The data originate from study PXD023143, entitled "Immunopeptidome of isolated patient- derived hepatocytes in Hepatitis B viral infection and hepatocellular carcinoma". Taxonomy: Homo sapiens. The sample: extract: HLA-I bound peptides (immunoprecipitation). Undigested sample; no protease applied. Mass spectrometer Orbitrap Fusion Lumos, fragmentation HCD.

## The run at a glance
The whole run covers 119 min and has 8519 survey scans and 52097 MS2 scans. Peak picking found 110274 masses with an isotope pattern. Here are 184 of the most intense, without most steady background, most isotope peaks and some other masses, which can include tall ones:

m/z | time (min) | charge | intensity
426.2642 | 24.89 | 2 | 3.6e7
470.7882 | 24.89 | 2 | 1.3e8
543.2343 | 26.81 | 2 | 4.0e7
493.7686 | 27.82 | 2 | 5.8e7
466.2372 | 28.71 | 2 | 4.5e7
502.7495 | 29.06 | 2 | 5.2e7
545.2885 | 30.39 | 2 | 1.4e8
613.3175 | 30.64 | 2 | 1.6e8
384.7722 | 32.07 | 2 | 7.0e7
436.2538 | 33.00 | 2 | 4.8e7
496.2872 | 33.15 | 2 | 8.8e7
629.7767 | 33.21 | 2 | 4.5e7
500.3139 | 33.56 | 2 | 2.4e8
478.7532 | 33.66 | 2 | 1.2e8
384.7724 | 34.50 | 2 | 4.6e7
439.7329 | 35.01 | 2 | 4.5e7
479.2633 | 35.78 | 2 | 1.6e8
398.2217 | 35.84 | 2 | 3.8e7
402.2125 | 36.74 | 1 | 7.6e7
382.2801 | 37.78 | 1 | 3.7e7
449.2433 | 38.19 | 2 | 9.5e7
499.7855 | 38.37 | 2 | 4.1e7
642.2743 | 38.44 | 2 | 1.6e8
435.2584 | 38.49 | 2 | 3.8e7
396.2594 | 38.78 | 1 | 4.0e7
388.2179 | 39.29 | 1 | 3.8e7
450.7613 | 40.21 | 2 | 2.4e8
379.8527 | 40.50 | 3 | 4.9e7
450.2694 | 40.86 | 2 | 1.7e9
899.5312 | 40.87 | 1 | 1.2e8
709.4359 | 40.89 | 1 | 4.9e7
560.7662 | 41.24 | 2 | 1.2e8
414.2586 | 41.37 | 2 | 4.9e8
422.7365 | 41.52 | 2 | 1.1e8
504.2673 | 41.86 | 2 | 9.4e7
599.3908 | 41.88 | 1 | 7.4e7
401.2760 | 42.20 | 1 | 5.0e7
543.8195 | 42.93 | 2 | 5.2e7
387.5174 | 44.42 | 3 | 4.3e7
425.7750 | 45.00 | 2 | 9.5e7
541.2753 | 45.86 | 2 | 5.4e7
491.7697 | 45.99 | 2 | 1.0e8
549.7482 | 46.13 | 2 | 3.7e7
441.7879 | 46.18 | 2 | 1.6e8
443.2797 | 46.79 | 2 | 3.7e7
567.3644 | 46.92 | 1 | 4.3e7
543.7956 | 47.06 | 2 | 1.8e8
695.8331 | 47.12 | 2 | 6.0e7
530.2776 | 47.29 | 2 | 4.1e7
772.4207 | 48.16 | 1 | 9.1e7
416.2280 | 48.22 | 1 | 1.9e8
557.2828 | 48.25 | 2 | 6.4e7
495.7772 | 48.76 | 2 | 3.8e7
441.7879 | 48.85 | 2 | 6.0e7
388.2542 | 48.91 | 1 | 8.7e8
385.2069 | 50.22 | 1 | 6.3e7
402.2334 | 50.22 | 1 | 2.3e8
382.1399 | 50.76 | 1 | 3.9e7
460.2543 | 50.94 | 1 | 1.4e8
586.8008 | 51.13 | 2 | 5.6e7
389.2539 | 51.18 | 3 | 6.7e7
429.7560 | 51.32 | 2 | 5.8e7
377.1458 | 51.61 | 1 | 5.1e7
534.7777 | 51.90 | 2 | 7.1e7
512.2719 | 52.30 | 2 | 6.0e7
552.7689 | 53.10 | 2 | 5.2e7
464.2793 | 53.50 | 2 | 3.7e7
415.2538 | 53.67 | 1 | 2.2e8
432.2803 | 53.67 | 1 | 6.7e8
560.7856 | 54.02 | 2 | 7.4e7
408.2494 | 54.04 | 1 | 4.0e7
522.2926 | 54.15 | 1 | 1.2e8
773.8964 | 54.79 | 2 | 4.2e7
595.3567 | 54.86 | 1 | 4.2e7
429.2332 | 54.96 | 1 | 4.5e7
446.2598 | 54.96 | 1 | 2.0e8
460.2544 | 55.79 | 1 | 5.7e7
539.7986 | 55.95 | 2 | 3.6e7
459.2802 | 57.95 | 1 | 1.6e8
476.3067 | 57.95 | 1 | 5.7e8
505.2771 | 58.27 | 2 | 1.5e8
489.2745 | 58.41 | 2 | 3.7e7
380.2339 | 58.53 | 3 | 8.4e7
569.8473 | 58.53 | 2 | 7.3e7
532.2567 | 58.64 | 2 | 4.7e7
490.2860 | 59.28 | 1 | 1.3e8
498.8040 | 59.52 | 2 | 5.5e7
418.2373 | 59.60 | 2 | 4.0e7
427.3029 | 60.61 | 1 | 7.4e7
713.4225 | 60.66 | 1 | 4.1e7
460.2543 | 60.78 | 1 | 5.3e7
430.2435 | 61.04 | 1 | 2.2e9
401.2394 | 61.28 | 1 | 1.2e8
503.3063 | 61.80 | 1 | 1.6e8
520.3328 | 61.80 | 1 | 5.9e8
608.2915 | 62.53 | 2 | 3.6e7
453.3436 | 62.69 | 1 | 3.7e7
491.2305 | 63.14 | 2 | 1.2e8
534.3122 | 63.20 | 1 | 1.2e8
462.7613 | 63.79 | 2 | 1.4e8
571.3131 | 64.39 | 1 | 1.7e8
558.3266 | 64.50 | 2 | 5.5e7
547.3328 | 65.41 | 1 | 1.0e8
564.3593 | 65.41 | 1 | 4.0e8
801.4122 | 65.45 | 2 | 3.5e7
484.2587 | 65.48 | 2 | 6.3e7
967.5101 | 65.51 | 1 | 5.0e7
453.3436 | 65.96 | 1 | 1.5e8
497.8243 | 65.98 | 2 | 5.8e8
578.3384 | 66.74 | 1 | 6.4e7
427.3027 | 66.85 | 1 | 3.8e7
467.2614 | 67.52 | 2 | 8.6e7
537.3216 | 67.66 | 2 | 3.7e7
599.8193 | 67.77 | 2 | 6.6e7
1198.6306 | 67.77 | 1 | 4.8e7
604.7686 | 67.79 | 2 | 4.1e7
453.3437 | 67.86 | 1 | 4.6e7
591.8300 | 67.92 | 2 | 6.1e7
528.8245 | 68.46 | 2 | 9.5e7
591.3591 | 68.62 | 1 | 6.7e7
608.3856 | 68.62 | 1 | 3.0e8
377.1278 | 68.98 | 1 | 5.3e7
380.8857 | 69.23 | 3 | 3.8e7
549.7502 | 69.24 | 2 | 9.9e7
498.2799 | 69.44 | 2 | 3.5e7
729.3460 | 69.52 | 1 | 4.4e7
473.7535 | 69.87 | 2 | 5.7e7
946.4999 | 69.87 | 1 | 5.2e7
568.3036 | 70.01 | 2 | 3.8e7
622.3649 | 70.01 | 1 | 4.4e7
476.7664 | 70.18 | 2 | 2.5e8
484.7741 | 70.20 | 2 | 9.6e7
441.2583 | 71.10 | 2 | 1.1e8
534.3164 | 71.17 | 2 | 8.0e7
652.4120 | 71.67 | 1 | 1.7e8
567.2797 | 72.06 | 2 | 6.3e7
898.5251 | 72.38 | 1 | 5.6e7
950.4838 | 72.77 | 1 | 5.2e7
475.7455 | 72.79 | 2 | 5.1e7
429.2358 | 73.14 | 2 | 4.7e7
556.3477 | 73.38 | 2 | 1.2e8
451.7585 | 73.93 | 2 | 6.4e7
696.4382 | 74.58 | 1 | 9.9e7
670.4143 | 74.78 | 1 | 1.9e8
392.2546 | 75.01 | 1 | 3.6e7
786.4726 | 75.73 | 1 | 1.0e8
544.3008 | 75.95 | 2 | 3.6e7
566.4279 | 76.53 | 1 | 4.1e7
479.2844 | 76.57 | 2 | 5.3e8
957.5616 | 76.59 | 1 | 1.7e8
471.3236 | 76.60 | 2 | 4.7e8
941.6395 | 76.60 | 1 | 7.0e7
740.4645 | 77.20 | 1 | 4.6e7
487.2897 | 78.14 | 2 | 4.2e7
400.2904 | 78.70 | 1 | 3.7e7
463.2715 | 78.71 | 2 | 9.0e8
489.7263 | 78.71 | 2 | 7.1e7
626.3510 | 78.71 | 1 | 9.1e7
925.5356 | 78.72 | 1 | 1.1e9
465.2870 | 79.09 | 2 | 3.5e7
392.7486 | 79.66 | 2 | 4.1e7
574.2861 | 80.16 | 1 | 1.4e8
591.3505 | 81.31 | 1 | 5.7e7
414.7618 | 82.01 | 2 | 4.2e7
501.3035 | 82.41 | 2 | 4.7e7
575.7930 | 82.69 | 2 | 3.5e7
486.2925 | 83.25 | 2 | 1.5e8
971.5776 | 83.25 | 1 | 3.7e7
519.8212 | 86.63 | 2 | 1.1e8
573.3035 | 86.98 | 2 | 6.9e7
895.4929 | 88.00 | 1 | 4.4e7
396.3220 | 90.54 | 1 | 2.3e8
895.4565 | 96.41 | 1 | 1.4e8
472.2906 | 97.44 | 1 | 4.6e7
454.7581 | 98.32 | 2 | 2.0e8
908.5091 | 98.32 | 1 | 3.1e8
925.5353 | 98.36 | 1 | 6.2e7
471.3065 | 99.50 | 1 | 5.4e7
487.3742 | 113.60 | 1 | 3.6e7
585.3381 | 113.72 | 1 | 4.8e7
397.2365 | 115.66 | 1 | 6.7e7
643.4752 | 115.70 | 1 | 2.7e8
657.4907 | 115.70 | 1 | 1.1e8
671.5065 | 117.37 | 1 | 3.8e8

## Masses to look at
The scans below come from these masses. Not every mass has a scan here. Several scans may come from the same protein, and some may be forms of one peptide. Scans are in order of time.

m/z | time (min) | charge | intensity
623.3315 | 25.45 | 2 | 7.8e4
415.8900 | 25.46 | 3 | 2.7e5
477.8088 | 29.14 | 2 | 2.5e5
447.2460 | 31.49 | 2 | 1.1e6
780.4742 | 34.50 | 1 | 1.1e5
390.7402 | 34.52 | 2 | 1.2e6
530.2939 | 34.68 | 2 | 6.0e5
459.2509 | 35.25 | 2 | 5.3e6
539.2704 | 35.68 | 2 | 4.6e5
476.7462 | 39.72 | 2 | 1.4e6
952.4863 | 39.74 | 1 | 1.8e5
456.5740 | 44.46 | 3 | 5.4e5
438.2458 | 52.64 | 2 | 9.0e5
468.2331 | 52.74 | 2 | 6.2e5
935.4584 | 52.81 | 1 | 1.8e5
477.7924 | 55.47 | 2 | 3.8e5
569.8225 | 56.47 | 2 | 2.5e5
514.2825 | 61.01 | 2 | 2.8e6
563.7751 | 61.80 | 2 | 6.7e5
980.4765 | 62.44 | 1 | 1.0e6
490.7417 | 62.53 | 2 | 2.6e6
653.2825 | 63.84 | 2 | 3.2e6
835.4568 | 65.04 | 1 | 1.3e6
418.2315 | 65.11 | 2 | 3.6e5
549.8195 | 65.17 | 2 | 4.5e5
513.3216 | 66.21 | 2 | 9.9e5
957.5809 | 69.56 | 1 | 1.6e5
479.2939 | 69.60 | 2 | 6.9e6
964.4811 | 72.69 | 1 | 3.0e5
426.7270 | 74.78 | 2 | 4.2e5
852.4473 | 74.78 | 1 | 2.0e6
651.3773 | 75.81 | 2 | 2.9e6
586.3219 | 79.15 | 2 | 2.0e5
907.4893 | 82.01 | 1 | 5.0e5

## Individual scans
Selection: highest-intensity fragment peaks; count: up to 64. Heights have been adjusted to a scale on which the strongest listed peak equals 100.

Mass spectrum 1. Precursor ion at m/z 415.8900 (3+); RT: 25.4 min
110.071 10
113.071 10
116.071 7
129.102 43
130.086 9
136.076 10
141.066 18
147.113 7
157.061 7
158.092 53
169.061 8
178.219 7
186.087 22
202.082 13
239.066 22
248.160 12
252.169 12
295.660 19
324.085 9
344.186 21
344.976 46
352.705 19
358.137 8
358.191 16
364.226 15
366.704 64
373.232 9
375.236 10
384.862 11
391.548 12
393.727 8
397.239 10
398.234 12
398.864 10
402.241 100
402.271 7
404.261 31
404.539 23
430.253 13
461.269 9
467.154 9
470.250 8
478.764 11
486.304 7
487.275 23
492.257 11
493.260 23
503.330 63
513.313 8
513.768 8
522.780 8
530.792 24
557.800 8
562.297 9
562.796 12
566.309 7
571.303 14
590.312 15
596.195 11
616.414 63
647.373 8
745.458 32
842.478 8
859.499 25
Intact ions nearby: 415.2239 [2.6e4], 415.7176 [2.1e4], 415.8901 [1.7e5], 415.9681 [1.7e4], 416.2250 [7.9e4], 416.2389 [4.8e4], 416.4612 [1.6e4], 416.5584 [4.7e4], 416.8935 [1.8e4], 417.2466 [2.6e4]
Annotation: 116.07 -> y2-NH3 2+; 129.10 -> y1-H2O; 130.09 -> y1-NH3; 147.11 -> y1; 158.09 -> a2; 169.06 -> b2-NH3; 186.09 -> b2; 202.08 -> int(SN); 248.16 -> y2; 252.17 -> y4 2+; 358.14 -> int(NNE); 364.23 -> y6-H2O 2+; 373.23 -> y6 2+; 404.26 -> y3; 430.25 -> y7 2+; 478.76 -> y8-NH3 2+; 486.30 -> y4-NH3; 487.28 -> y8 2+; 503.33 -> y4; 530.79 -> y9 2+; 557.80 -> y10-NH3 2+; 566.31 -> y10 2+; 616.41 -> y5; 745.46 -> y6; 842.48 -> y7-NH3; 859.50 -> y7
Peptide candidates:
* NASNNELVRTK (very high)

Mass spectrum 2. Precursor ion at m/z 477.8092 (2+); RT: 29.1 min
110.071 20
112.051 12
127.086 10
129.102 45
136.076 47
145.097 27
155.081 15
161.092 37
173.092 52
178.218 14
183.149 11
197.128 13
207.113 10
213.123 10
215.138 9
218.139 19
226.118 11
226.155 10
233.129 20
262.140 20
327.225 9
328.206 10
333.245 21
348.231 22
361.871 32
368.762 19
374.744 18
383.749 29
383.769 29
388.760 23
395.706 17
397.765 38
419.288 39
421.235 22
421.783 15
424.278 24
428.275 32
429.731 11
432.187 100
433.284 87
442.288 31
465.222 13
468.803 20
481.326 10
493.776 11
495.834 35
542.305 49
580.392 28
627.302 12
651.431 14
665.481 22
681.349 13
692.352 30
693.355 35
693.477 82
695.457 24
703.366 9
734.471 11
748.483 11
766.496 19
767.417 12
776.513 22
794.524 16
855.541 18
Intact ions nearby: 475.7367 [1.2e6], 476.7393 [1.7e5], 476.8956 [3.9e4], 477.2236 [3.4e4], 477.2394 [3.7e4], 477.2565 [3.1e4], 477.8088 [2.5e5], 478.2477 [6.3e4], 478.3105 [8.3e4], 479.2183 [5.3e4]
Annotation: 161.09 -> y2; 197.13 -> b2; 262.14 -> y3; 388.76 -> b7-H2O 2+; 397.77 -> b7 2+; 424.28 -> b8-H2O 2+; 428.28 -> y8 2+; 433.28 -> b8 2+; 468.80 -> precursor-H2O 2+; 481.33 -> b4; 580.39 -> b5; 665.48 -> a6; 693.48 -> b6; 695.46 -> int(PRKVIT); 776.51 -> b7-H2O; 794.52 -> b7; 855.54 -> y8
Peptide candidates:
* VPRKVITAA (very high)

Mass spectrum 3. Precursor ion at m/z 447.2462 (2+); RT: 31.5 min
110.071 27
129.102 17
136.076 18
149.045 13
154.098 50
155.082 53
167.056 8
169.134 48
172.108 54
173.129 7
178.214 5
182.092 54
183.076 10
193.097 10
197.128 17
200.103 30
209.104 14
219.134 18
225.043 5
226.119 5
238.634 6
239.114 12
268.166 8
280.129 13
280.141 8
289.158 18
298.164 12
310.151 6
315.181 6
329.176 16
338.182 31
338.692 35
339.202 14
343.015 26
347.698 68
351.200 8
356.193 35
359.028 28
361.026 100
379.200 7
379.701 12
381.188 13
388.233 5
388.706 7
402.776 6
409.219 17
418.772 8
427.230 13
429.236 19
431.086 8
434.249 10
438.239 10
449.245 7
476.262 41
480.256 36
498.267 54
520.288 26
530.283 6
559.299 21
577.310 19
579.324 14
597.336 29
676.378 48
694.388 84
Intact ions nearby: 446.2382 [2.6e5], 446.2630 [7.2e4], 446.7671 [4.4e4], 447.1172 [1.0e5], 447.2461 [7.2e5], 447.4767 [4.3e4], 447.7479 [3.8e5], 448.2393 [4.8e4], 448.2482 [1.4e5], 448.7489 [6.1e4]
Annotation: 110.07 -> Imm-H; 169.13 -> int(PV-CO); 172.11 -> a2; 182.09 -> b2-H2O; 183.08 -> b2-NH3; 197.13 -> int(PV); 200.10 -> b2; 209.10 -> int(AH); 219.13 -> y2; 239.11 -> int(HT); 268.17 -> int(APV); 280.13 -> b3-NH3; 280.14 -> int(AAH); 310.15 -> int(AHT); 329.18 -> b7-H2O 2+; 338.18 -> b7 2+; 338.69 -> y7-H2O 2+; 339.20 -> int(APVA); 347.70 -> y7 2+; 356.19 -> y3; 379.20 -> b4-NH3; 379.70 -> b8-H2O 2+; 381.19 -> int(AAHT); 388.71 -> b8 2+; 409.22 -> y4-H2O; 427.23 -> y4; 438.24 -> precursor-H2O 2+; 476.26 -> int(PVAAH); 480.26 -> y5-H2O; 498.27 -> y5; 520.29 -> b6-H2O; 577.31 -> int(PVAAHT); 579.32 -> y6-H2O; 597.34 -> y6; 676.38 -> y7-H2O; 694.39 -> y7
Peptide candidates:
* QAPVAAHTV (very high)

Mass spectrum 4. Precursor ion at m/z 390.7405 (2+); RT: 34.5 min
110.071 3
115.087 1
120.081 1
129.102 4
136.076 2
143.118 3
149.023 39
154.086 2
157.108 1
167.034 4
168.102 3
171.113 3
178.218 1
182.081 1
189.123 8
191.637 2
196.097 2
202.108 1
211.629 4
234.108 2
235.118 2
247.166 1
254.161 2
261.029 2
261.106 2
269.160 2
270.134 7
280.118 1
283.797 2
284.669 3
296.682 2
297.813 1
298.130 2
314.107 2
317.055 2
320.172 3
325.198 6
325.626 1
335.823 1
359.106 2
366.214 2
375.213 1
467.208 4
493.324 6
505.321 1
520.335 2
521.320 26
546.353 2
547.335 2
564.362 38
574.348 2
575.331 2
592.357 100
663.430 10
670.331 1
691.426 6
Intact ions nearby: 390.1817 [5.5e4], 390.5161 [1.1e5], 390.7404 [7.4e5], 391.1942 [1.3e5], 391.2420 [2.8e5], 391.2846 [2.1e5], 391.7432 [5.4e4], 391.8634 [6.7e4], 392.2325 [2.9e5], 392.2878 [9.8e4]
Annotation: 171.11 -> y2-H2O; 189.12 -> y2; 211.63 -> b4 2+; 254.16 -> b2; 296.68 -> b6 2+; 325.20 -> b3; 493.32 -> a5; 521.32 -> b5; 564.36 -> a6; 574.35 -> b6-H2O; 575.33 -> b6-NH3; 592.36 -> b6; 663.43 -> a7; 691.43 -> b7
Peptide candidates:
* RPAPVAVA (high)

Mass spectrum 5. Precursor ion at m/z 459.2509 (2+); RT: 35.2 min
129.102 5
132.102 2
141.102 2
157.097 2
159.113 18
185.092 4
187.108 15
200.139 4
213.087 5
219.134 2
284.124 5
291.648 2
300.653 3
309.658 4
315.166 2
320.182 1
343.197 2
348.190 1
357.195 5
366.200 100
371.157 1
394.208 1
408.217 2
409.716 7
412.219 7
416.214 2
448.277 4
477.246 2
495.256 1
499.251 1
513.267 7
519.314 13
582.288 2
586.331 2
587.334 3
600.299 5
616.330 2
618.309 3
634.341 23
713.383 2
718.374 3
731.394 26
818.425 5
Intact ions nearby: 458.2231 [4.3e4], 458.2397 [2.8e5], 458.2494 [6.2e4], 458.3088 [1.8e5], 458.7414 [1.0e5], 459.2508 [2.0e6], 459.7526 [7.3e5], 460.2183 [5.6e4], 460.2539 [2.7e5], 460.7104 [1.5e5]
Annotation: 132.10 -> y1; 157.10 -> int(SP-CO); 159.11 -> a2; 185.09 -> int(SP); 187.11 -> b2; 200.14 -> int(AK); 213.09 -> int(PD); 219.13 -> y2; 284.12 -> int(PDA); 315.17 -> int(DAK); 320.18 -> y3; 357.20 -> y7-H2O 2+; 366.20 -> y7 2+; 371.16 -> int(SPDA); 409.72 -> y8 2+; 412.22 -> int(PDAK); 416.21 -> int(DAKT); 448.28 -> y4; 513.27 -> int(PDAKT); 519.31 -> y5; 600.30 -> int(PDAKTS); 616.33 -> y6-H2O; 634.34 -> y6; 713.38 -> y7-H2O; 731.39 -> y7; 818.43 -> y8
Peptide candidates:
* VSPDAKTSL (very high)

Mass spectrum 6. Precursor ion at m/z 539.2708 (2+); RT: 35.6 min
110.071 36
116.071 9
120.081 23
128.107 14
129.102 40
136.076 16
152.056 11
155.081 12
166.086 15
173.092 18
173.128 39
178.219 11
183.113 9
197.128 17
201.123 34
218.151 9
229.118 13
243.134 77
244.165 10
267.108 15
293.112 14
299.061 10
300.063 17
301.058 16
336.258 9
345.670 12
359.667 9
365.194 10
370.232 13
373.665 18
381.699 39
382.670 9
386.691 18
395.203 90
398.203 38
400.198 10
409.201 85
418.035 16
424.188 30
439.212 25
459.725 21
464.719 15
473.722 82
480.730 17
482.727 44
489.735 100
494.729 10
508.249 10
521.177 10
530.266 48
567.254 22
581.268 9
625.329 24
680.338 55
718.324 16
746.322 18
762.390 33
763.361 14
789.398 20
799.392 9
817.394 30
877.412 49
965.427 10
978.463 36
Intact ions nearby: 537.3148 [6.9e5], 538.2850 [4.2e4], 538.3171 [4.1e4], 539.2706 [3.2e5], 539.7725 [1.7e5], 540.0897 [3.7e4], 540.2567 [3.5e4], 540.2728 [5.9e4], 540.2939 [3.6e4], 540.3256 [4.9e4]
Annotation: 110.07 -> Imm-H; 173.13 -> a2; 183.11 -> b2-H2O; 201.12 -> b2; 243.13 -> y2-H2O; 267.11 -> int(HE); 365.19 -> int(HNL); 381.70 -> y6 2+; 398.20 -> y3; 400.20 -> b7-H2O 2+; 409.20 -> b7 2+; 439.21 -> y7 2+; 464.72 -> b8-H2O 2+; 473.72 -> b8 2+; 480.73 -> y8-H2O 2+; 489.74 -> y8 2+; 530.27 -> precursor-H2O 2+; 567.25 -> b5; 625.33 -> y5; 680.34 -> b6; 762.39 -> y6; 789.40 -> a7; 817.39 -> b7; 877.41 -> y7; 978.46 -> y8
Peptide candidates:
* VTDHNLHEL (very high)

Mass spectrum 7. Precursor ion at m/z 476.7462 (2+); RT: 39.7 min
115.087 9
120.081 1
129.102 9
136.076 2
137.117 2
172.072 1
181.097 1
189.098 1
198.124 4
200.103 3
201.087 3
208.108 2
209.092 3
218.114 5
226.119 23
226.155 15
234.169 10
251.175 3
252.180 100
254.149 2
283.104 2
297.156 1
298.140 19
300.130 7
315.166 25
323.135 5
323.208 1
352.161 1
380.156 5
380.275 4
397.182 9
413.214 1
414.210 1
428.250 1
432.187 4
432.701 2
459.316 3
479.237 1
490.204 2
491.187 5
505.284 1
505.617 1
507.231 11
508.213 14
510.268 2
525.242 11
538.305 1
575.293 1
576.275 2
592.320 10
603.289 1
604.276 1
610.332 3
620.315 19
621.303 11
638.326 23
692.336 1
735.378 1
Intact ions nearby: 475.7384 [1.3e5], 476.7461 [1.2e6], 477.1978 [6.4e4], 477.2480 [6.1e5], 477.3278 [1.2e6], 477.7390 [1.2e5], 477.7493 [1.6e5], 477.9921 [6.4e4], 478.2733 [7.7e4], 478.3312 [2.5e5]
Annotation: 172.07 -> int(NG); 198.12 -> a2; 200.10 -> y2-H2O; 201.09 -> y2-NH3; 208.11 -> b2-H2O; 209.09 -> b2-NH3; 218.11 -> y2; 226.12 -> b2; 297.16 -> y3-H2O; 298.14 -> y3-NH3; 300.13 -> int(NGQ); 315.17 -> y3; 323.14 -> b3-NH3; 380.16 -> b4-NH3; 397.18 -> b4; 413.21 -> int(NGQI); 428.25 -> y4; 507.23 -> b5-H2O; 508.21 -> b5-NH3; 510.27 -> int(PNGQI); 525.24 -> b5; 610.33 -> a6; 620.32 -> b6-H2O; 621.30 -> b6-NH3; 638.33 -> b6; 735.38 -> b7
Peptide candidates:
* QPNGQIPQA (very high)

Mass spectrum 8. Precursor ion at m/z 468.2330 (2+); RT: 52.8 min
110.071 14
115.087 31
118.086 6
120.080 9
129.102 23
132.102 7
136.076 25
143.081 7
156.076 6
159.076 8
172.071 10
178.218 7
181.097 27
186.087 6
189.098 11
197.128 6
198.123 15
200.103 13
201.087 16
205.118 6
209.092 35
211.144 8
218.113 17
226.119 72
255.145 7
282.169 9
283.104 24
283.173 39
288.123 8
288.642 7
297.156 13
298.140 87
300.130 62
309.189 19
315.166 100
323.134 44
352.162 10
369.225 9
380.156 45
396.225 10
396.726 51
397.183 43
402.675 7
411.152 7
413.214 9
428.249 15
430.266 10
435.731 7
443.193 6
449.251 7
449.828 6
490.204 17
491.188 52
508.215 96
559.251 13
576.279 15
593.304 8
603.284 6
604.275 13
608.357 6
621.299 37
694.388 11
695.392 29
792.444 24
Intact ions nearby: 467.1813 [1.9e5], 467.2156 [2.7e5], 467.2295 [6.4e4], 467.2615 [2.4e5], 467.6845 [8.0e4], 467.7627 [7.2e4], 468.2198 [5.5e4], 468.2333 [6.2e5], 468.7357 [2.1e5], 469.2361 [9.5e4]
Relative to scan 7, this peptide measures about 17.03 Da lighter. Shared peaks include scan 7's y2, y3 and y4. Shifted by that mass: that scan's b2 to 209.09, b4 to 380.16, b5 to 508.22, b6 to 621.30.
Annotation: 172.07 -> int(NG); 181.10 -> a2; 186.09 -> int(GQ); 198.12 -> int(PQ-CO); 200.10 -> y2-H2O; 201.09 -> y2-NH3; 209.09 -> b2; 211.14 -> int(IP); 218.11 -> y2; 226.12 -> int(PQ); 297.16 -> y3-H2O; 298.14 -> y3-NH3; 300.13 -> int(NGQ); 315.17 -> y3; 323.13 -> b3; 352.16 -> a4; 380.16 -> b4; 396.23 -> int(GQIP); 397.18 -> int(PNGQ); 413.21 -> int(NGQI); 428.25 -> y4; 490.20 -> b5-H2O; 491.19 -> b5-NH3; 508.22 -> b5; 593.30 -> a6; 603.28 -> b6-H2O; 604.28 -> b6-NH3; 621.30 -> b6
Peptide candidates:
* [Gln->pyro-Glu]-QPNGQIPQA (very high)

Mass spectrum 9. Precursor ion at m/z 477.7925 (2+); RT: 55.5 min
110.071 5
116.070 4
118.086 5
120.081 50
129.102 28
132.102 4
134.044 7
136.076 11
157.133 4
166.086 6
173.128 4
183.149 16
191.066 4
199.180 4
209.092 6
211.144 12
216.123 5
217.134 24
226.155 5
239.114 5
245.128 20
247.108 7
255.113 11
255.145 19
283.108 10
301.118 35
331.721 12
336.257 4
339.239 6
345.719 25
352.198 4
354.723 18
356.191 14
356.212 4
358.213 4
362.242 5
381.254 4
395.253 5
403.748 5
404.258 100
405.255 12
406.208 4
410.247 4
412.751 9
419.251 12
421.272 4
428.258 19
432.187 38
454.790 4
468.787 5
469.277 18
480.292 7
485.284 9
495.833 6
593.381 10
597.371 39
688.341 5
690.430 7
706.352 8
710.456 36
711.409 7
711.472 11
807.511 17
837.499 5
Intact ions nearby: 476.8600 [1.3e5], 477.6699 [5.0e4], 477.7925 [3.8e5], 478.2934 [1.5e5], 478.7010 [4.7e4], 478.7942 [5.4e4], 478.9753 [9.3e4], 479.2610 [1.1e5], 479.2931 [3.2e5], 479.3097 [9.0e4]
Annotation: 110.07 -> Imm-H; 118.09 -> y1; 120.08 -> Imm-F; 183.15 -> int(PL-CO); 211.14 -> int(PL); 217.13 -> a2; 239.11 -> int(TH); 245.13 -> b2; 255.15 -> y2; 339.24 -> int(PLK); 352.20 -> int(ITH); 356.19 -> y3; 358.21 -> b3; 395.25 -> y7-H2O 2+; 404.26 -> y7 2+; 410.25 -> b7-H2O 2+; 419.25 -> b7 2+; 468.79 -> precursor-H2O 2+; 469.28 -> y4; 480.29 -> int(KITH); 597.37 -> y5; 690.43 -> int(PLKITH); 710.46 -> y6; 807.51 -> y7; 837.50 -> b7
Peptide candidates:
* FPLKITHV (very high)

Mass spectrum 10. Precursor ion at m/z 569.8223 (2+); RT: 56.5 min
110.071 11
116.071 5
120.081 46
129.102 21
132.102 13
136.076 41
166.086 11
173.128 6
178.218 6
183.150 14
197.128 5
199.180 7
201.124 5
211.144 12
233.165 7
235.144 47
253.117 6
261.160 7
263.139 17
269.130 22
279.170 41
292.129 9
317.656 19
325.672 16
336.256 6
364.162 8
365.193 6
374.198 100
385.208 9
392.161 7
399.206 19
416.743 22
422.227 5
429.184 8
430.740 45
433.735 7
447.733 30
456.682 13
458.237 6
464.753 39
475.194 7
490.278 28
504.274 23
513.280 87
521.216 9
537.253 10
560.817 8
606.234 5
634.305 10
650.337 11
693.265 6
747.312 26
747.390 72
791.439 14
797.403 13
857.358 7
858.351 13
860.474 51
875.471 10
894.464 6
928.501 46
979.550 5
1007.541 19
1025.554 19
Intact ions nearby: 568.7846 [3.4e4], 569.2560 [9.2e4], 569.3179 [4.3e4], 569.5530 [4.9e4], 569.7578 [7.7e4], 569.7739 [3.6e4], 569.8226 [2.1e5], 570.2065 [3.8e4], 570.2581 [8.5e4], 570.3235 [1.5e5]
Annotation: 110.07 -> Imm-H; 120.08 -> Imm-F; 132.10 -> y1; 183.15 -> a2; 211.14 -> b2; 261.16 -> y2-H2O; 279.17 -> y2; 365.19 -> b6-H2O 2+; 374.20 -> b6 2+; 422.23 -> b7-NH3 2+; 430.74 -> b7 2+; 464.75 -> y7 2+; 504.27 -> b8 2+; 513.28 -> y8 2+; 537.25 -> int(HRQD); 560.82 -> precursor-H2O 2+; 634.31 -> int(PHRQD); 747.39 -> b6; 791.44 -> y6; 860.47 -> b7; 928.50 -> y7; 979.55 -> a8; 1007.54 -> b8; 1025.55 -> y8
Peptide candidates:
* LPHRQDIFI (high)

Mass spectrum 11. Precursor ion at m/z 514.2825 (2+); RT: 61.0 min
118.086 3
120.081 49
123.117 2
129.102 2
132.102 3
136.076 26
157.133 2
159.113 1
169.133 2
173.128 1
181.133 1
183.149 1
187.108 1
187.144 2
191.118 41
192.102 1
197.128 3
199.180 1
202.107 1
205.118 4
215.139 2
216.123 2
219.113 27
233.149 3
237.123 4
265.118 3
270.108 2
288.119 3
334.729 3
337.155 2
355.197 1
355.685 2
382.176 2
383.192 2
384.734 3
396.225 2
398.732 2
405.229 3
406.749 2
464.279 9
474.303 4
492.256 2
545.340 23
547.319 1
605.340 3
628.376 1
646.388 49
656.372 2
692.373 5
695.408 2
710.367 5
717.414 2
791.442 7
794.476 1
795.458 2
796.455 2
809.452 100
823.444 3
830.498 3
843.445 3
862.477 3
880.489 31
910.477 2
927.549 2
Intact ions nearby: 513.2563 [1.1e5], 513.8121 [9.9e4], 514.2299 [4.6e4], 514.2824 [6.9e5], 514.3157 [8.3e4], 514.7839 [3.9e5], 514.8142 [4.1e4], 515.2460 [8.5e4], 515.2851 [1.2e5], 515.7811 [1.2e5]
Annotation: 118.09 -> y1; 120.08 -> Imm-F; 136.08 -> Imm-Y; 187.11 -> y2-H2O; 191.12 -> a2; 205.12 -> y2; 219.11 -> b2; 237.12 -> int(YT-CO); 265.12 -> int(YT); 355.69 -> b6 2+; 382.18 -> b3; 396.23 -> y7-H2O 2+; 405.23 -> y7 2+; 474.30 -> y4; 492.26 -> int(YTAR); 545.34 -> y5; 628.38 -> y6-H2O; 646.39 -> y6; 710.37 -> b6; 791.44 -> y7-H2O; 809.45 -> y7; 823.44 -> b7; 862.48 -> y8-H2O; 880.49 -> y8; 910.48 -> b8
Peptide candidates:
* FAYTARISV (very high)
Further peaks fit a co-eluting peptide: VPLDKQITI [z=2] - 132.10 -> y1; 197.13 -> b2; 233.15 -> y2; 717.41 -> y6; 794.48 -> b7; 830.50 -> y7; 927.55 -> y8

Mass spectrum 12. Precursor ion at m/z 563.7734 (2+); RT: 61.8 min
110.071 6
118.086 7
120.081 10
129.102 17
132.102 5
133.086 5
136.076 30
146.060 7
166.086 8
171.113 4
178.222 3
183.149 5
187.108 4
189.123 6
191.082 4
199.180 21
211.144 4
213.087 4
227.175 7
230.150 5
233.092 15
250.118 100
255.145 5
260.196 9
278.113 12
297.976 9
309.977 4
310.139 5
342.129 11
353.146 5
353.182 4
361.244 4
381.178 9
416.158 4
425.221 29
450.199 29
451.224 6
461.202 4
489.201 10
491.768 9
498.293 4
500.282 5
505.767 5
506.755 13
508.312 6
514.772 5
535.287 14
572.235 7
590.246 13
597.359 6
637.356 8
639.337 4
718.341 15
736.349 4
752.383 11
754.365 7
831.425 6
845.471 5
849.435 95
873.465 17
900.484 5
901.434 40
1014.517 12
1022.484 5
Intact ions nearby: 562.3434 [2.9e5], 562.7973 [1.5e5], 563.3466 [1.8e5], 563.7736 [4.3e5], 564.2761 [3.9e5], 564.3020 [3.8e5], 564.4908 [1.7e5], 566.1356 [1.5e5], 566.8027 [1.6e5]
Annotation: 120.08 -> Imm-F; 132.10 -> y1; 136.08 -> Imm-Y; 213.09 -> int(PD); 230.15 -> int(TK); 250.12 -> a2; 260.20 -> y2; 278.11 -> b2; 342.13 -> int(PDE); 361.24 -> y3; 425.22 -> y7 2+; 489.20 -> int(PDEF); 506.76 -> y8 2+; 508.31 -> y4; 590.25 -> int(PDEFT); 637.36 -> y5; 718.34 -> int(PDEFTK); 752.38 -> y6; 831.43 -> y7-H2O; 849.44 -> y7
Peptide candidates:
* NYPDEFTKL (very high)

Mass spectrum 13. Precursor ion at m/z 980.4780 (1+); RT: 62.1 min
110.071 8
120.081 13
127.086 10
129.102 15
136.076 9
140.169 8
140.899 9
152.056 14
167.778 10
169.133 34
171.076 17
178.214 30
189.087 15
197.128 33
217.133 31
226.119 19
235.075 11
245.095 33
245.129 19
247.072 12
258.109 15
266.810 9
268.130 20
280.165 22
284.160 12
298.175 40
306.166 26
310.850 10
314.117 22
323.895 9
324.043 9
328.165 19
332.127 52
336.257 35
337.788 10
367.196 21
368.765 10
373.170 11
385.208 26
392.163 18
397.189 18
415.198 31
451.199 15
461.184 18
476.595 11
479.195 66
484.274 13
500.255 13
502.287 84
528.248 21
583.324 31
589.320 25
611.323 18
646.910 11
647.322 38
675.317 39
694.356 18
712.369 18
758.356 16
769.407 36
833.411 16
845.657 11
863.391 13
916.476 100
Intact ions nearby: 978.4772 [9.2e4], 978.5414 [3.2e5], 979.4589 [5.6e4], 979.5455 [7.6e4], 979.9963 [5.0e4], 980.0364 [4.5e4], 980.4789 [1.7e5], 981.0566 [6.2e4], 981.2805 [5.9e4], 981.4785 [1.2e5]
Annotation: 120.08 -> Imm-F; 217.13 -> a2; 245.13 -> b2; 280.17 -> int(PVT-H2O); 284.16 -> int(SPV); 298.18 -> int(PVT); 306.17 -> y3; 314.12 -> int(PM[Oxidation]S-H2O); 328.17 -> b3-CH4SO; 332.13 -> int(PM[Oxidation]S); 385.21 -> int(SPVT); 392.16 -> b3; 415.20 -> b4-CH4SO; 451.20 -> a4; 461.18 -> b4-H2O; 479.20 -> b4; 484.27 -> y5-H2O; 502.29 -> y5; 528.25 -> int(PM[Oxidation]SPV); 589.32 -> y6; 611.32 -> b6-CH4SO; 647.32 -> a6; 675.32 -> b6; 712.37 -> b7-CH4SO; 758.36 -> b7-H2O; 769.41 -> y8-CH4SO; 833.41 -> y8; 863.39 -> b8; 916.48 -> precursor-CH4SO
Peptide candidates:
* FPM[Oxidation]SPVTSV (very high)

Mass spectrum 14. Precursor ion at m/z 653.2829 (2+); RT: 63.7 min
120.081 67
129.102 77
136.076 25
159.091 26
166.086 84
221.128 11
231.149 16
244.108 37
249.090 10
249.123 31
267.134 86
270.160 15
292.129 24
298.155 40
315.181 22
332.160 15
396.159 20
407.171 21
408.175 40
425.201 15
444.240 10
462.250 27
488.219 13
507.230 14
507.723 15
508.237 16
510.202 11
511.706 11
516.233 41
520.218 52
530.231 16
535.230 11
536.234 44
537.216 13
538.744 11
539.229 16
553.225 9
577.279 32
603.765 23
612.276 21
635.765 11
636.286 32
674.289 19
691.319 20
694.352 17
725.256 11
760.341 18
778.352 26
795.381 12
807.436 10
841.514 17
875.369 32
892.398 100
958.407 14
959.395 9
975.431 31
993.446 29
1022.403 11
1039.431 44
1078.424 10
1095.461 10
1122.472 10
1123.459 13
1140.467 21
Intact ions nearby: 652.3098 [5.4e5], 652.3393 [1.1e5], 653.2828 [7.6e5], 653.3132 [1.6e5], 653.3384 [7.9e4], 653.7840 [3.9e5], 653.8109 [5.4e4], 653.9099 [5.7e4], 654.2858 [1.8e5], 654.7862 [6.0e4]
Annotation: 120.08 -> Imm-F; 159.09 -> Imm-W; 166.09 -> y1; 249.09 -> int(M[Oxidation]T); 249.12 -> y2-H2O; 267.13 -> y2; 298.16 -> b2-NH3; 315.18 -> b2; 396.16 -> y3-H2O; 444.24 -> b3-H2O; 462.25 -> b3; 510.20 -> y4-H2O; 511.71 -> b8-NH3 2+; 520.22 -> b8 2+; 577.28 -> b4; 674.29 -> b5-NH3; 691.32 -> b5; 760.34 -> b6-H2O; 778.35 -> b6; 875.37 -> b7-NH3; 892.40 -> b7; 975.43 -> b8-CH4SO; 1022.40 -> b8-NH3; 1039.43 -> b8; 1122.47 -> b9-H2O; 1123.46 -> b9-NH3; 1140.47 -> b9
Peptide candidates:
* KWFDNSNM[Oxidation]TF (very high)

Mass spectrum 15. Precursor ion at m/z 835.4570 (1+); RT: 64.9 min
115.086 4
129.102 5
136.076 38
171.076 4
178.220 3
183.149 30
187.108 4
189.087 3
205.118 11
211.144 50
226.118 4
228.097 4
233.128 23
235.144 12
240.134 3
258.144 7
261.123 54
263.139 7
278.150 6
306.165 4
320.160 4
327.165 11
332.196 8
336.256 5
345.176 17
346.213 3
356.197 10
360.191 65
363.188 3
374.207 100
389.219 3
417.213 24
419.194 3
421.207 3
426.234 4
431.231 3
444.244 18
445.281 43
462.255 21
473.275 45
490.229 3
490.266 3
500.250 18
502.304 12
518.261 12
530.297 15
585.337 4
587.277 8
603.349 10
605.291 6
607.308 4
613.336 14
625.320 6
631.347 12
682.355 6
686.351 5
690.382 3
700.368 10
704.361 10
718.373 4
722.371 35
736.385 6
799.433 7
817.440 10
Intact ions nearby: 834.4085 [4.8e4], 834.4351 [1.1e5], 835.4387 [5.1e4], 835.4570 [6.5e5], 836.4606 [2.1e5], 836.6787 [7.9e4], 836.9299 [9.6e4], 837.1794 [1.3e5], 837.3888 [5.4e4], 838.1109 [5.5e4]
Annotation: 136.08 -> Imm-Y; 171.08 -> int(TS-H2O); 183.15 -> a2; 187.11 -> y2-H2O; 189.09 -> int(TS); 205.12 -> y2; 211.14 -> b2; 233.13 -> int(PY-CO); 235.14 -> int(YV-CO); 240.13 -> int(VGT-H2O); 258.14 -> int(VGT); 261.12 -> int(PY); 263.14 -> int(YV); 306.17 -> y3; 320.16 -> int(YVG); 345.18 -> y4-H2O; 346.21 -> a3; 360.19 -> int(PYV); 363.19 -> y4; 374.21 -> b3; 417.21 -> int(PYVG); 421.21 -> int(YVGT); 444.24 -> y5-H2O; 445.28 -> a4; 462.26 -> y5; 473.28 -> b4; 502.30 -> a5; 518.26 -> int(PYVGT); 530.30 -> b5; 603.35 -> a6; 605.29 -> int(PYVGTS); 607.31 -> y6-H2O; 613.34 -> b6-H2O; 625.32 -> y6; 631.35 -> b6; 690.38 -> a7; 700.37 -> b7-H2O; 704.36 -> y7-H2O; 718.37 -> b7; 722.37 -> y7; 817.44 -> precursor-H2O
Peptide candidates:
* LPYVGTSV (very high)

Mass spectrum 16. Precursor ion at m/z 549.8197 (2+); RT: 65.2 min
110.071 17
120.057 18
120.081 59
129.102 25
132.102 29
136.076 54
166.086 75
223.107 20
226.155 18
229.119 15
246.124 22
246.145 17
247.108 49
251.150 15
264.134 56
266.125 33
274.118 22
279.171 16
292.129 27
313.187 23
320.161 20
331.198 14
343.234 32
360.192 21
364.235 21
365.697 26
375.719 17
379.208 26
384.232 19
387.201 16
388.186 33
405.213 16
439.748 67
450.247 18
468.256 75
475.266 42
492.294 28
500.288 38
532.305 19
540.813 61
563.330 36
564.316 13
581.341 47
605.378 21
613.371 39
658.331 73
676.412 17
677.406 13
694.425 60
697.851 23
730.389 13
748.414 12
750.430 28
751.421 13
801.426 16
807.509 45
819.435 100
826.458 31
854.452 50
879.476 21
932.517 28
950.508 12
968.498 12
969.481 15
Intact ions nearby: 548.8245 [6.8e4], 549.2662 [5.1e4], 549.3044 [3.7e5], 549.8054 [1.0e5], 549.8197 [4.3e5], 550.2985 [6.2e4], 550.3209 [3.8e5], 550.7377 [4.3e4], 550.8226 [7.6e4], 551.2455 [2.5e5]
Annotation: 110.07 -> Imm-H; 132.10 -> y1; 136.08 -> Imm-Y; 251.15 -> int(IH); 264.13 -> a2; 266.13 -> int(HQ); 274.12 -> b2-H2O; 292.13 -> b2; 313.19 -> y3-H2O; 331.20 -> y3; 364.24 -> int(LIH); 375.72 -> b6-H2O 2+; 379.21 -> int(IHQ); 387.20 -> b3-H2O; 388.19 -> b3-NH3; 405.21 -> b3; 439.75 -> b7-H2O 2+; 450.25 -> y4-H2O; 468.26 -> y4; 475.27 -> b8-H2O 2+; 492.29 -> int(LIHQ); 500.29 -> b4-H2O; 540.81 -> precursor-H2O 2+; 564.32 -> y5-NH3; 581.34 -> y5; 613.37 -> b5-H2O; 694.43 -> y6; 750.43 -> b6-H2O; 751.42 -> b6-NH3; 807.51 -> y7; 879.48 -> b7-NH3; 950.51 -> b8-NH3
Peptide candidates:
* QYILIHQAL (very high)

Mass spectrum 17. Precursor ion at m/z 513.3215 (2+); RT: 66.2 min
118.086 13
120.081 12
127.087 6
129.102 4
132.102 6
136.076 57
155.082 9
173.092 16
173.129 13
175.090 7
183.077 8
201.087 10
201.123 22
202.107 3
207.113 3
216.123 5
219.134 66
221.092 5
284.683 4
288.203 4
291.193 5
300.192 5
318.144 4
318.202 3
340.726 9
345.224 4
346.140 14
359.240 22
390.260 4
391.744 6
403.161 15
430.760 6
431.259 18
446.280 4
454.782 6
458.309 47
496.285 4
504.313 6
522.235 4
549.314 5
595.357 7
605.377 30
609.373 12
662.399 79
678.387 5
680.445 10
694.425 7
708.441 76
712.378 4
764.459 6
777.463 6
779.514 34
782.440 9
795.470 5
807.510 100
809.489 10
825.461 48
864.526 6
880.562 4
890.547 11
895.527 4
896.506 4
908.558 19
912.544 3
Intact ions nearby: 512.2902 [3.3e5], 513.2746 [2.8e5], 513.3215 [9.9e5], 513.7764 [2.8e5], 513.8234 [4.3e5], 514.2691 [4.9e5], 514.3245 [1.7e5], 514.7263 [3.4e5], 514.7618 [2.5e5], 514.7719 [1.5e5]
Annotation: 118.09 -> y1; 201.12 -> y2-H2O; 219.13 -> y2; 300.19 -> y3-H2O; 318.20 -> y3; 454.78 -> b8 2+; 496.29 -> b4; 504.31 -> precursor-H2O 2+; 595.36 -> int(PRELV); 609.37 -> b5; 680.45 -> a6; 694.43 -> int(PRELVV); 708.44 -> b6; 779.51 -> a7; 807.51 -> b7; 880.56 -> a8; 890.55 -> b8-H2O; 895.53 -> y8-NH3; 908.56 -> b8; 912.54 -> y8
Peptide candidates:
* LPRELVVTV (very high)
Further peaks fit a co-eluting peptide: EAYGFVARI [z=2] - 132.10 -> y1; 201.09 -> b2; 288.20 -> y2; 359.24 -> y3; 458.31 -> y4; 605.38 -> y5; 662.40 -> y6; 825.46 -> y7; 896.51 -> y8

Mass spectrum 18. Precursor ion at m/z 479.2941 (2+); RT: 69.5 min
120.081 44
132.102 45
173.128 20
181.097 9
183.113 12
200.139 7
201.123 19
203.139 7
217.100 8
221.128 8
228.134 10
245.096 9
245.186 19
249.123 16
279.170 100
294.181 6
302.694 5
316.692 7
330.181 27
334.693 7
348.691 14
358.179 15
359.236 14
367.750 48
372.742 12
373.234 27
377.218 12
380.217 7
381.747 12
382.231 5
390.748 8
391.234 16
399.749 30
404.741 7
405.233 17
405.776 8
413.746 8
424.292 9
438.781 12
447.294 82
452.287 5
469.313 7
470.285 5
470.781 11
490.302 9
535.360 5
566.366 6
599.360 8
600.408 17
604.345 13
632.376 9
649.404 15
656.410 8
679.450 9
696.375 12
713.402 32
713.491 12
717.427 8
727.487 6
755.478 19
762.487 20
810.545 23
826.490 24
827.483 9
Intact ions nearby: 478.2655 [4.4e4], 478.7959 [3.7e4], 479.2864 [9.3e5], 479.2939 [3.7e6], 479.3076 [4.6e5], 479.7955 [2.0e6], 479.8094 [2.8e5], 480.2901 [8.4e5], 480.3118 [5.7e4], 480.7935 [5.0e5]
Annotation: 132.10 -> y1; 181.10 -> b2-CH4SO; 217.10 -> a2; 245.10 -> b2; 245.19 -> y2; 294.18 -> b3-CH4SO; 330.18 -> a3; 348.69 -> b6-NH3 2+; 358.18 -> b3; 404.74 -> b7-H2O 2+; 405.23 -> b7-NH3 2+; 405.78 -> y7 2+; 413.75 -> b7 2+; 447.29 -> precursor-CH4SO 2+; 469.31 -> int(IKIN); 470.29 -> precursor-H2O 2+; 470.78 -> precursor-NH3 2+; 535.36 -> b5-CH4SO; 566.37 -> int(PIKIN); 599.36 -> b5; 600.41 -> y5; 649.40 -> b6-CH4SO; 679.45 -> int(PIKINL); 696.38 -> b6-NH3; 713.40 -> b6; 713.49 -> y6; 762.49 -> b7-CH4SO; 810.55 -> y7; 826.49 -> b7
Peptide candidates:
* M[Oxidation]PIKINLI (very high)

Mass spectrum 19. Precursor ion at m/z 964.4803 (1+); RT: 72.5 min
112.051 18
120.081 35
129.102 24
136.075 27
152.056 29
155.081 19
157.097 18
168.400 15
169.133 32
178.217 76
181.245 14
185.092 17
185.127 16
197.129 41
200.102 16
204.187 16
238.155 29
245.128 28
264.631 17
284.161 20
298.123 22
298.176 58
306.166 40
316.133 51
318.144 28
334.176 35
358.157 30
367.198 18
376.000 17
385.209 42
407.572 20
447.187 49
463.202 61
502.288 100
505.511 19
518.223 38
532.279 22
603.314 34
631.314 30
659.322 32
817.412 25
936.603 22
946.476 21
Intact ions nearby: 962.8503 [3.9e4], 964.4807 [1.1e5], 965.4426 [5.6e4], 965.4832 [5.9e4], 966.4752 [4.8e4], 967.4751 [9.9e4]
Compared with scan 13, the neutral mass is about 16.00 Da lighter. The peaks in common include scan 13's b2, y3 and y5. Shifted by that mass: scan 13's b4 to 463.20, b6 to 659.32, y8 to 817.41.
Annotation: 120.08 -> Imm-F; 245.13 -> b2; 284.16 -> int(SPV); 298.12 -> int(PMS-H2O); 298.18 -> int(PVT); 306.17 -> y3; 316.13 -> int(PMS); 385.21 -> int(SPVT); 463.20 -> b4; 502.29 -> y5; 659.32 -> b6; 817.41 -> y8; 946.48 -> precursor-H2O
Peptide candidates:
* FPMSPVTSV (very high)

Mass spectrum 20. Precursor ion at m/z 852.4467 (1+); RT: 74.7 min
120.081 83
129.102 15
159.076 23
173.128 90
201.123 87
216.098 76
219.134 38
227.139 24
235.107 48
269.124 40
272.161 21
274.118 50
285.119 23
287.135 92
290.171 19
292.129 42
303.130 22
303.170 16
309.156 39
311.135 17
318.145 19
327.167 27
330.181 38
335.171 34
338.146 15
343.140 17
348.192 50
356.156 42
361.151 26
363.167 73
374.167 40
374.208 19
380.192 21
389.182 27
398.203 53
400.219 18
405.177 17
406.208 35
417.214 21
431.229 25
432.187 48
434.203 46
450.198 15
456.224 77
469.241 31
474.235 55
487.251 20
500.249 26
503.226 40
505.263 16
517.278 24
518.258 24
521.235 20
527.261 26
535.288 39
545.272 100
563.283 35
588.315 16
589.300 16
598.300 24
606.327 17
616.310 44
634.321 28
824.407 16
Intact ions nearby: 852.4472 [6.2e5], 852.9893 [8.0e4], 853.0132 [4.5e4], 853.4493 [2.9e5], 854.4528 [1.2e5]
Annotation: 120.08 -> Imm-F; 173.13 -> a2; 201.12 -> b2; 216.10 -> int(SGA); 219.13 -> y2; 272.16 -> y3-H2O; 274.12 -> int(FSG-H2O); 287.14 -> int(SGAA); 290.17 -> y3; 292.13 -> int(FSG); 348.19 -> b3; 363.17 -> int(FSGA); 400.22 -> y5-H2O; 417.21 -> b4-H2O; 474.24 -> b5-H2O; 487.25 -> y6-H2O; 505.26 -> y6; 535.29 -> a6; 545.27 -> b6-H2O; 563.28 -> b6; 606.33 -> a7; 616.31 -> b7-H2O; 634.32 -> b7
Peptide candidates:
* SIFSGAASL (very high)

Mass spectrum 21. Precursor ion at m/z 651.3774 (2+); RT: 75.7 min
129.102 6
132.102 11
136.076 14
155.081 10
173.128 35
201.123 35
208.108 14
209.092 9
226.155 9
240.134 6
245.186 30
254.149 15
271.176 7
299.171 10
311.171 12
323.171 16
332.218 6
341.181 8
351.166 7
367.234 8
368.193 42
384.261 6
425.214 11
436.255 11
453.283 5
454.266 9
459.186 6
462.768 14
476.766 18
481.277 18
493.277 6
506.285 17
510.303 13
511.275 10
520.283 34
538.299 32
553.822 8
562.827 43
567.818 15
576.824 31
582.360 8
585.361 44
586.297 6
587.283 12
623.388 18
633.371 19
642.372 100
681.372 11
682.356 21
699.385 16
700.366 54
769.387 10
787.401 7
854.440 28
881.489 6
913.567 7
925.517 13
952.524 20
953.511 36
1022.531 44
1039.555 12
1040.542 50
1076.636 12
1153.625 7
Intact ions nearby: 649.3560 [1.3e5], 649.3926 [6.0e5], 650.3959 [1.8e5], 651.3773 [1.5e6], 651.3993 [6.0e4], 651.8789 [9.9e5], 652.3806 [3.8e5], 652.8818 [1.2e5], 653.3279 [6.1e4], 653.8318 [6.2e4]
Annotation: 132.10 -> y1; 136.08 -> Imm-Y; 155.08 -> int(PG); 173.13 -> int(SL-CO); 201.12 -> int(SL); 208.11 -> b2-H2O; 209.09 -> b2-NH3; 245.19 -> y2; 254.15 -> int(PGV); 332.22 -> y3; 341.18 -> int(PGVS); 367.23 -> int(LPGV); 454.27 -> int(PGVSL); 459.19 -> b4-NH3; 476.77 -> b9-H2O 2+; 520.28 -> b10-H2O 2+; 576.82 -> b11-H2O 2+; 585.36 -> y6; 586.30 -> b5-H2O; 587.28 -> b5-NH3; 642.37 -> precursor-H2O 2+; 699.39 -> b6-H2O; 700.37 -> b6-NH3; 854.44 -> b8-NH3; 913.57 -> y9; 952.52 -> b9-H2O; 953.51 -> b9-NH3; 1039.56 -> b10-H2O; 1040.54 -> b10-NH3; 1076.64 -> y10; 1153.63 -> b11-NH3
Peptide candidates:
* QPYSKLPGVSLL (very high)

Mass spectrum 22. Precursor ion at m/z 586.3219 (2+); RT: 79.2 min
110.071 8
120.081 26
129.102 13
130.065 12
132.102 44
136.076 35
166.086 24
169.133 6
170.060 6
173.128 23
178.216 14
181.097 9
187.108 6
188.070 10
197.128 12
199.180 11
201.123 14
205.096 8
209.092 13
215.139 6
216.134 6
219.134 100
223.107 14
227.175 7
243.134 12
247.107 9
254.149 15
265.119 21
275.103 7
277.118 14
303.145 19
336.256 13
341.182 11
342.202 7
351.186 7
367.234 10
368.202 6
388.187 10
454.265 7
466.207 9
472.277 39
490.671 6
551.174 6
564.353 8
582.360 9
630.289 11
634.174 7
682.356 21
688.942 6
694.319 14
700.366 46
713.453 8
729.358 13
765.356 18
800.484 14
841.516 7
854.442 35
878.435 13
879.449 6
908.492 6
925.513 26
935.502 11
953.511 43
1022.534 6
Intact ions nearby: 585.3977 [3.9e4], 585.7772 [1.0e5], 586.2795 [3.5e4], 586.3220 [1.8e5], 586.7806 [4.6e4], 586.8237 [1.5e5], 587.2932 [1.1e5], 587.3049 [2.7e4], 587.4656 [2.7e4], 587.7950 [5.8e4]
Annotation: 132.10 -> y1; 136.08 -> Imm-Y; 181.10 -> a2; 187.11 -> int(VS); 201.12 -> y2-H2O; 209.09 -> b2; 216.13 -> int(SK); 219.13 -> y2; 254.15 -> int(PGV); 341.18 -> int(PGVS); 367.23 -> int(LPGV); 454.27 -> y5-H2O; 472.28 -> y5; 682.36 -> b6-H2O; 700.37 -> b6; 713.45 -> y7; 800.48 -> y8; 854.44 -> b8; 925.51 -> a9; 935.50 -> b9-H2O; 953.51 -> b9; 1022.53 -> b10-H2O
Peptide candidates:
* [Gln->pyro-Glu]-QPYSKLPGVSL (very high)
Further peaks fit a co-eluting peptide: EYLADLYHF [z=2] - 166.09 -> y1; 303.15 -> y2; 466.21 -> y3; 694.32 -> y5; 765.36 -> y6; 878.44 -> y7

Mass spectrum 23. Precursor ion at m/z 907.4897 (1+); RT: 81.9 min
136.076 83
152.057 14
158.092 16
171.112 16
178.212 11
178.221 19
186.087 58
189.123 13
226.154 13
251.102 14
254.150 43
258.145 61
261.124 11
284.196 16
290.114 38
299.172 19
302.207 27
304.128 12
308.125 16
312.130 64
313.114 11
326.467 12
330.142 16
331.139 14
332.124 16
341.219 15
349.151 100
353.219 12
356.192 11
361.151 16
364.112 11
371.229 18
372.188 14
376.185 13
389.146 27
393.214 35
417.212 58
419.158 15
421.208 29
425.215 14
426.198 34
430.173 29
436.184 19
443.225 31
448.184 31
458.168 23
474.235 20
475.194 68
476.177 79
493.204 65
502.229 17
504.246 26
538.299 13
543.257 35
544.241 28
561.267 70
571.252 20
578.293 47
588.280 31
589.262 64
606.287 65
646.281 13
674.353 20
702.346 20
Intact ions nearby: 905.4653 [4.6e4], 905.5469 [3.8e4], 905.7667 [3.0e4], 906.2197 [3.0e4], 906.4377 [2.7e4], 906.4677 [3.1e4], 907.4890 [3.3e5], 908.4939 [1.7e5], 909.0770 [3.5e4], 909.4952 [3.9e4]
Annotation: 136.08 -> Imm-Y; 158.09 -> a2; 171.11 -> y2-H2O; 186.09 -> b2; 189.12 -> y2; 258.15 -> int(SGI); 284.20 -> y3-H2O; 290.11 -> int(YSG-H2O); 302.21 -> y3; 308.13 -> int(YSG); 341.22 -> int(GILG); 349.15 -> b3; 371.23 -> int(SGIL); 419.16 -> b4-NH3; 421.21 -> int(YSGI); 436.18 -> b4; 475.19 -> b5-H2O; 476.18 -> b5-NH3; 493.20 -> b5; 578.29 -> a6; 588.28 -> b6-H2O; 589.26 -> b6-NH3; 606.29 -> b6; 702.35 -> b7-NH3
Peptide candidates:
* NAYSGILGI (high)

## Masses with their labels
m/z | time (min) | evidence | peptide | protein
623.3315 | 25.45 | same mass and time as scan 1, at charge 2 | NASNNELVRTK | RPS8
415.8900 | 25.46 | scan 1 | NASNNELVRTK | RPS8
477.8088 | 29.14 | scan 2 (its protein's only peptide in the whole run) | VPRKVITAA | LRP3 (rests on one peptide)
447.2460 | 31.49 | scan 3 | QAPVAAHTV | ZFR
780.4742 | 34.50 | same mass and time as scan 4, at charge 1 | RPAPVAVA | ZFR
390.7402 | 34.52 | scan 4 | RPAPVAVA | ZFR
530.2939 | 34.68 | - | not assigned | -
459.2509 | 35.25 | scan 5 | VSPDAKTSL | CRYBG3
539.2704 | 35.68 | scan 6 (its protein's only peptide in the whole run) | VTDHNLHEL | IMP3 (rests on one peptide)
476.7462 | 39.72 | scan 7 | QPNGQIPQA | APBB1IP
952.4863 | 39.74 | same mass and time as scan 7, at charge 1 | QPNGQIPQA | APBB1IP
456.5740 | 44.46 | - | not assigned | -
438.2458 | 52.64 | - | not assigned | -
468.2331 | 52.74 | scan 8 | [Gln->pyro-Glu]-QPNGQIPQA | APBB1IP
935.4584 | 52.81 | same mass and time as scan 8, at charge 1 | [Gln->pyro-Glu]-QPNGQIPQA | APBB1IP
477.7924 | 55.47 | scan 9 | FPLKITHV | CRYBG3
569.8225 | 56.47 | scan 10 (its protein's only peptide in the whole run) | LPHRQDIFI | ZNF354C (rests on one peptide)
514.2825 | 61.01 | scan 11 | FAYTARISV | KLHL7
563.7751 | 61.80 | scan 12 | NYPDEFTKL | NF1
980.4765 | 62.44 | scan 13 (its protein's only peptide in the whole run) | FPM[Oxidation]SPVTSV | LILRB4 (rests on one peptide)
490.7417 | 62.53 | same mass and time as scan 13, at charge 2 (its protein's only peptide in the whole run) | FPM[Oxidation]SPVTSV | LILRB4 (rests on one peptide)
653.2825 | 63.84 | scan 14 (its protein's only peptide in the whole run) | KWFDNSNM[Oxidation]TF | CD302 (rests on one peptide)
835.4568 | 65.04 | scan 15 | LPYVGTSV | FBXL5
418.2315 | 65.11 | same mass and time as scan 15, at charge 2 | LPYVGTSV | FBXL5
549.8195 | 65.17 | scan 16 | QYILIHQAL | PTPRC
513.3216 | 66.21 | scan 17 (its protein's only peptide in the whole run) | LPRELVVTV | CPD (rests on one peptide)
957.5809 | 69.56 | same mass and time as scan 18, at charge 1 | M[Oxidation]PIKINLI | EIF2S1
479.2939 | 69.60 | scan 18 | M[Oxidation]PIKINLI | EIF2S1
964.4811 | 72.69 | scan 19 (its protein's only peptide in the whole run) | FPMSPVTSV | LILRB4 (rests on one peptide)
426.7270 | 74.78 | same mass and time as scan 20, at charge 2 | SIFSGAASL | APBB1IP
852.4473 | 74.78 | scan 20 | SIFSGAASL | APBB1IP
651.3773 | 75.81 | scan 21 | QPYSKLPGVSLL | UGCG
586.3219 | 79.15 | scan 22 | [Gln->pyro-Glu]-QPYSKLPGVSL | UGCG
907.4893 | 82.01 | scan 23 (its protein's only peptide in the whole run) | NAYSGILGI | GNPTG (rests on one peptide)

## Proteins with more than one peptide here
- Scans 3 and 4: 2 peptides of Zinc finger RNA-binding protein (ZFR, Q96KR1). These scans cover residues 68-76 and 91-98 of its 1074 residues.
- Scans 5 and 9: 2 peptides of Very large A-kinase anchor protein (CRYBG3, Q68DQ2). These scans cover residues 635-643 and 859-866 of its 2970 residues.
- Scans 7, 8 and 20: 2 peptides of Amyloid beta A4 precursor protein-binding family B member 1-interacting protein (APBB1IP, Q7Z5R6). These scans cover residues 102-110 and 464-472 of its 666 residues.
- Scans 21 and 22: 2 peptides of Ceramide glucosyltransferase (UGCG, Q16739). These scans cover residues 45-56 of its 394 residues.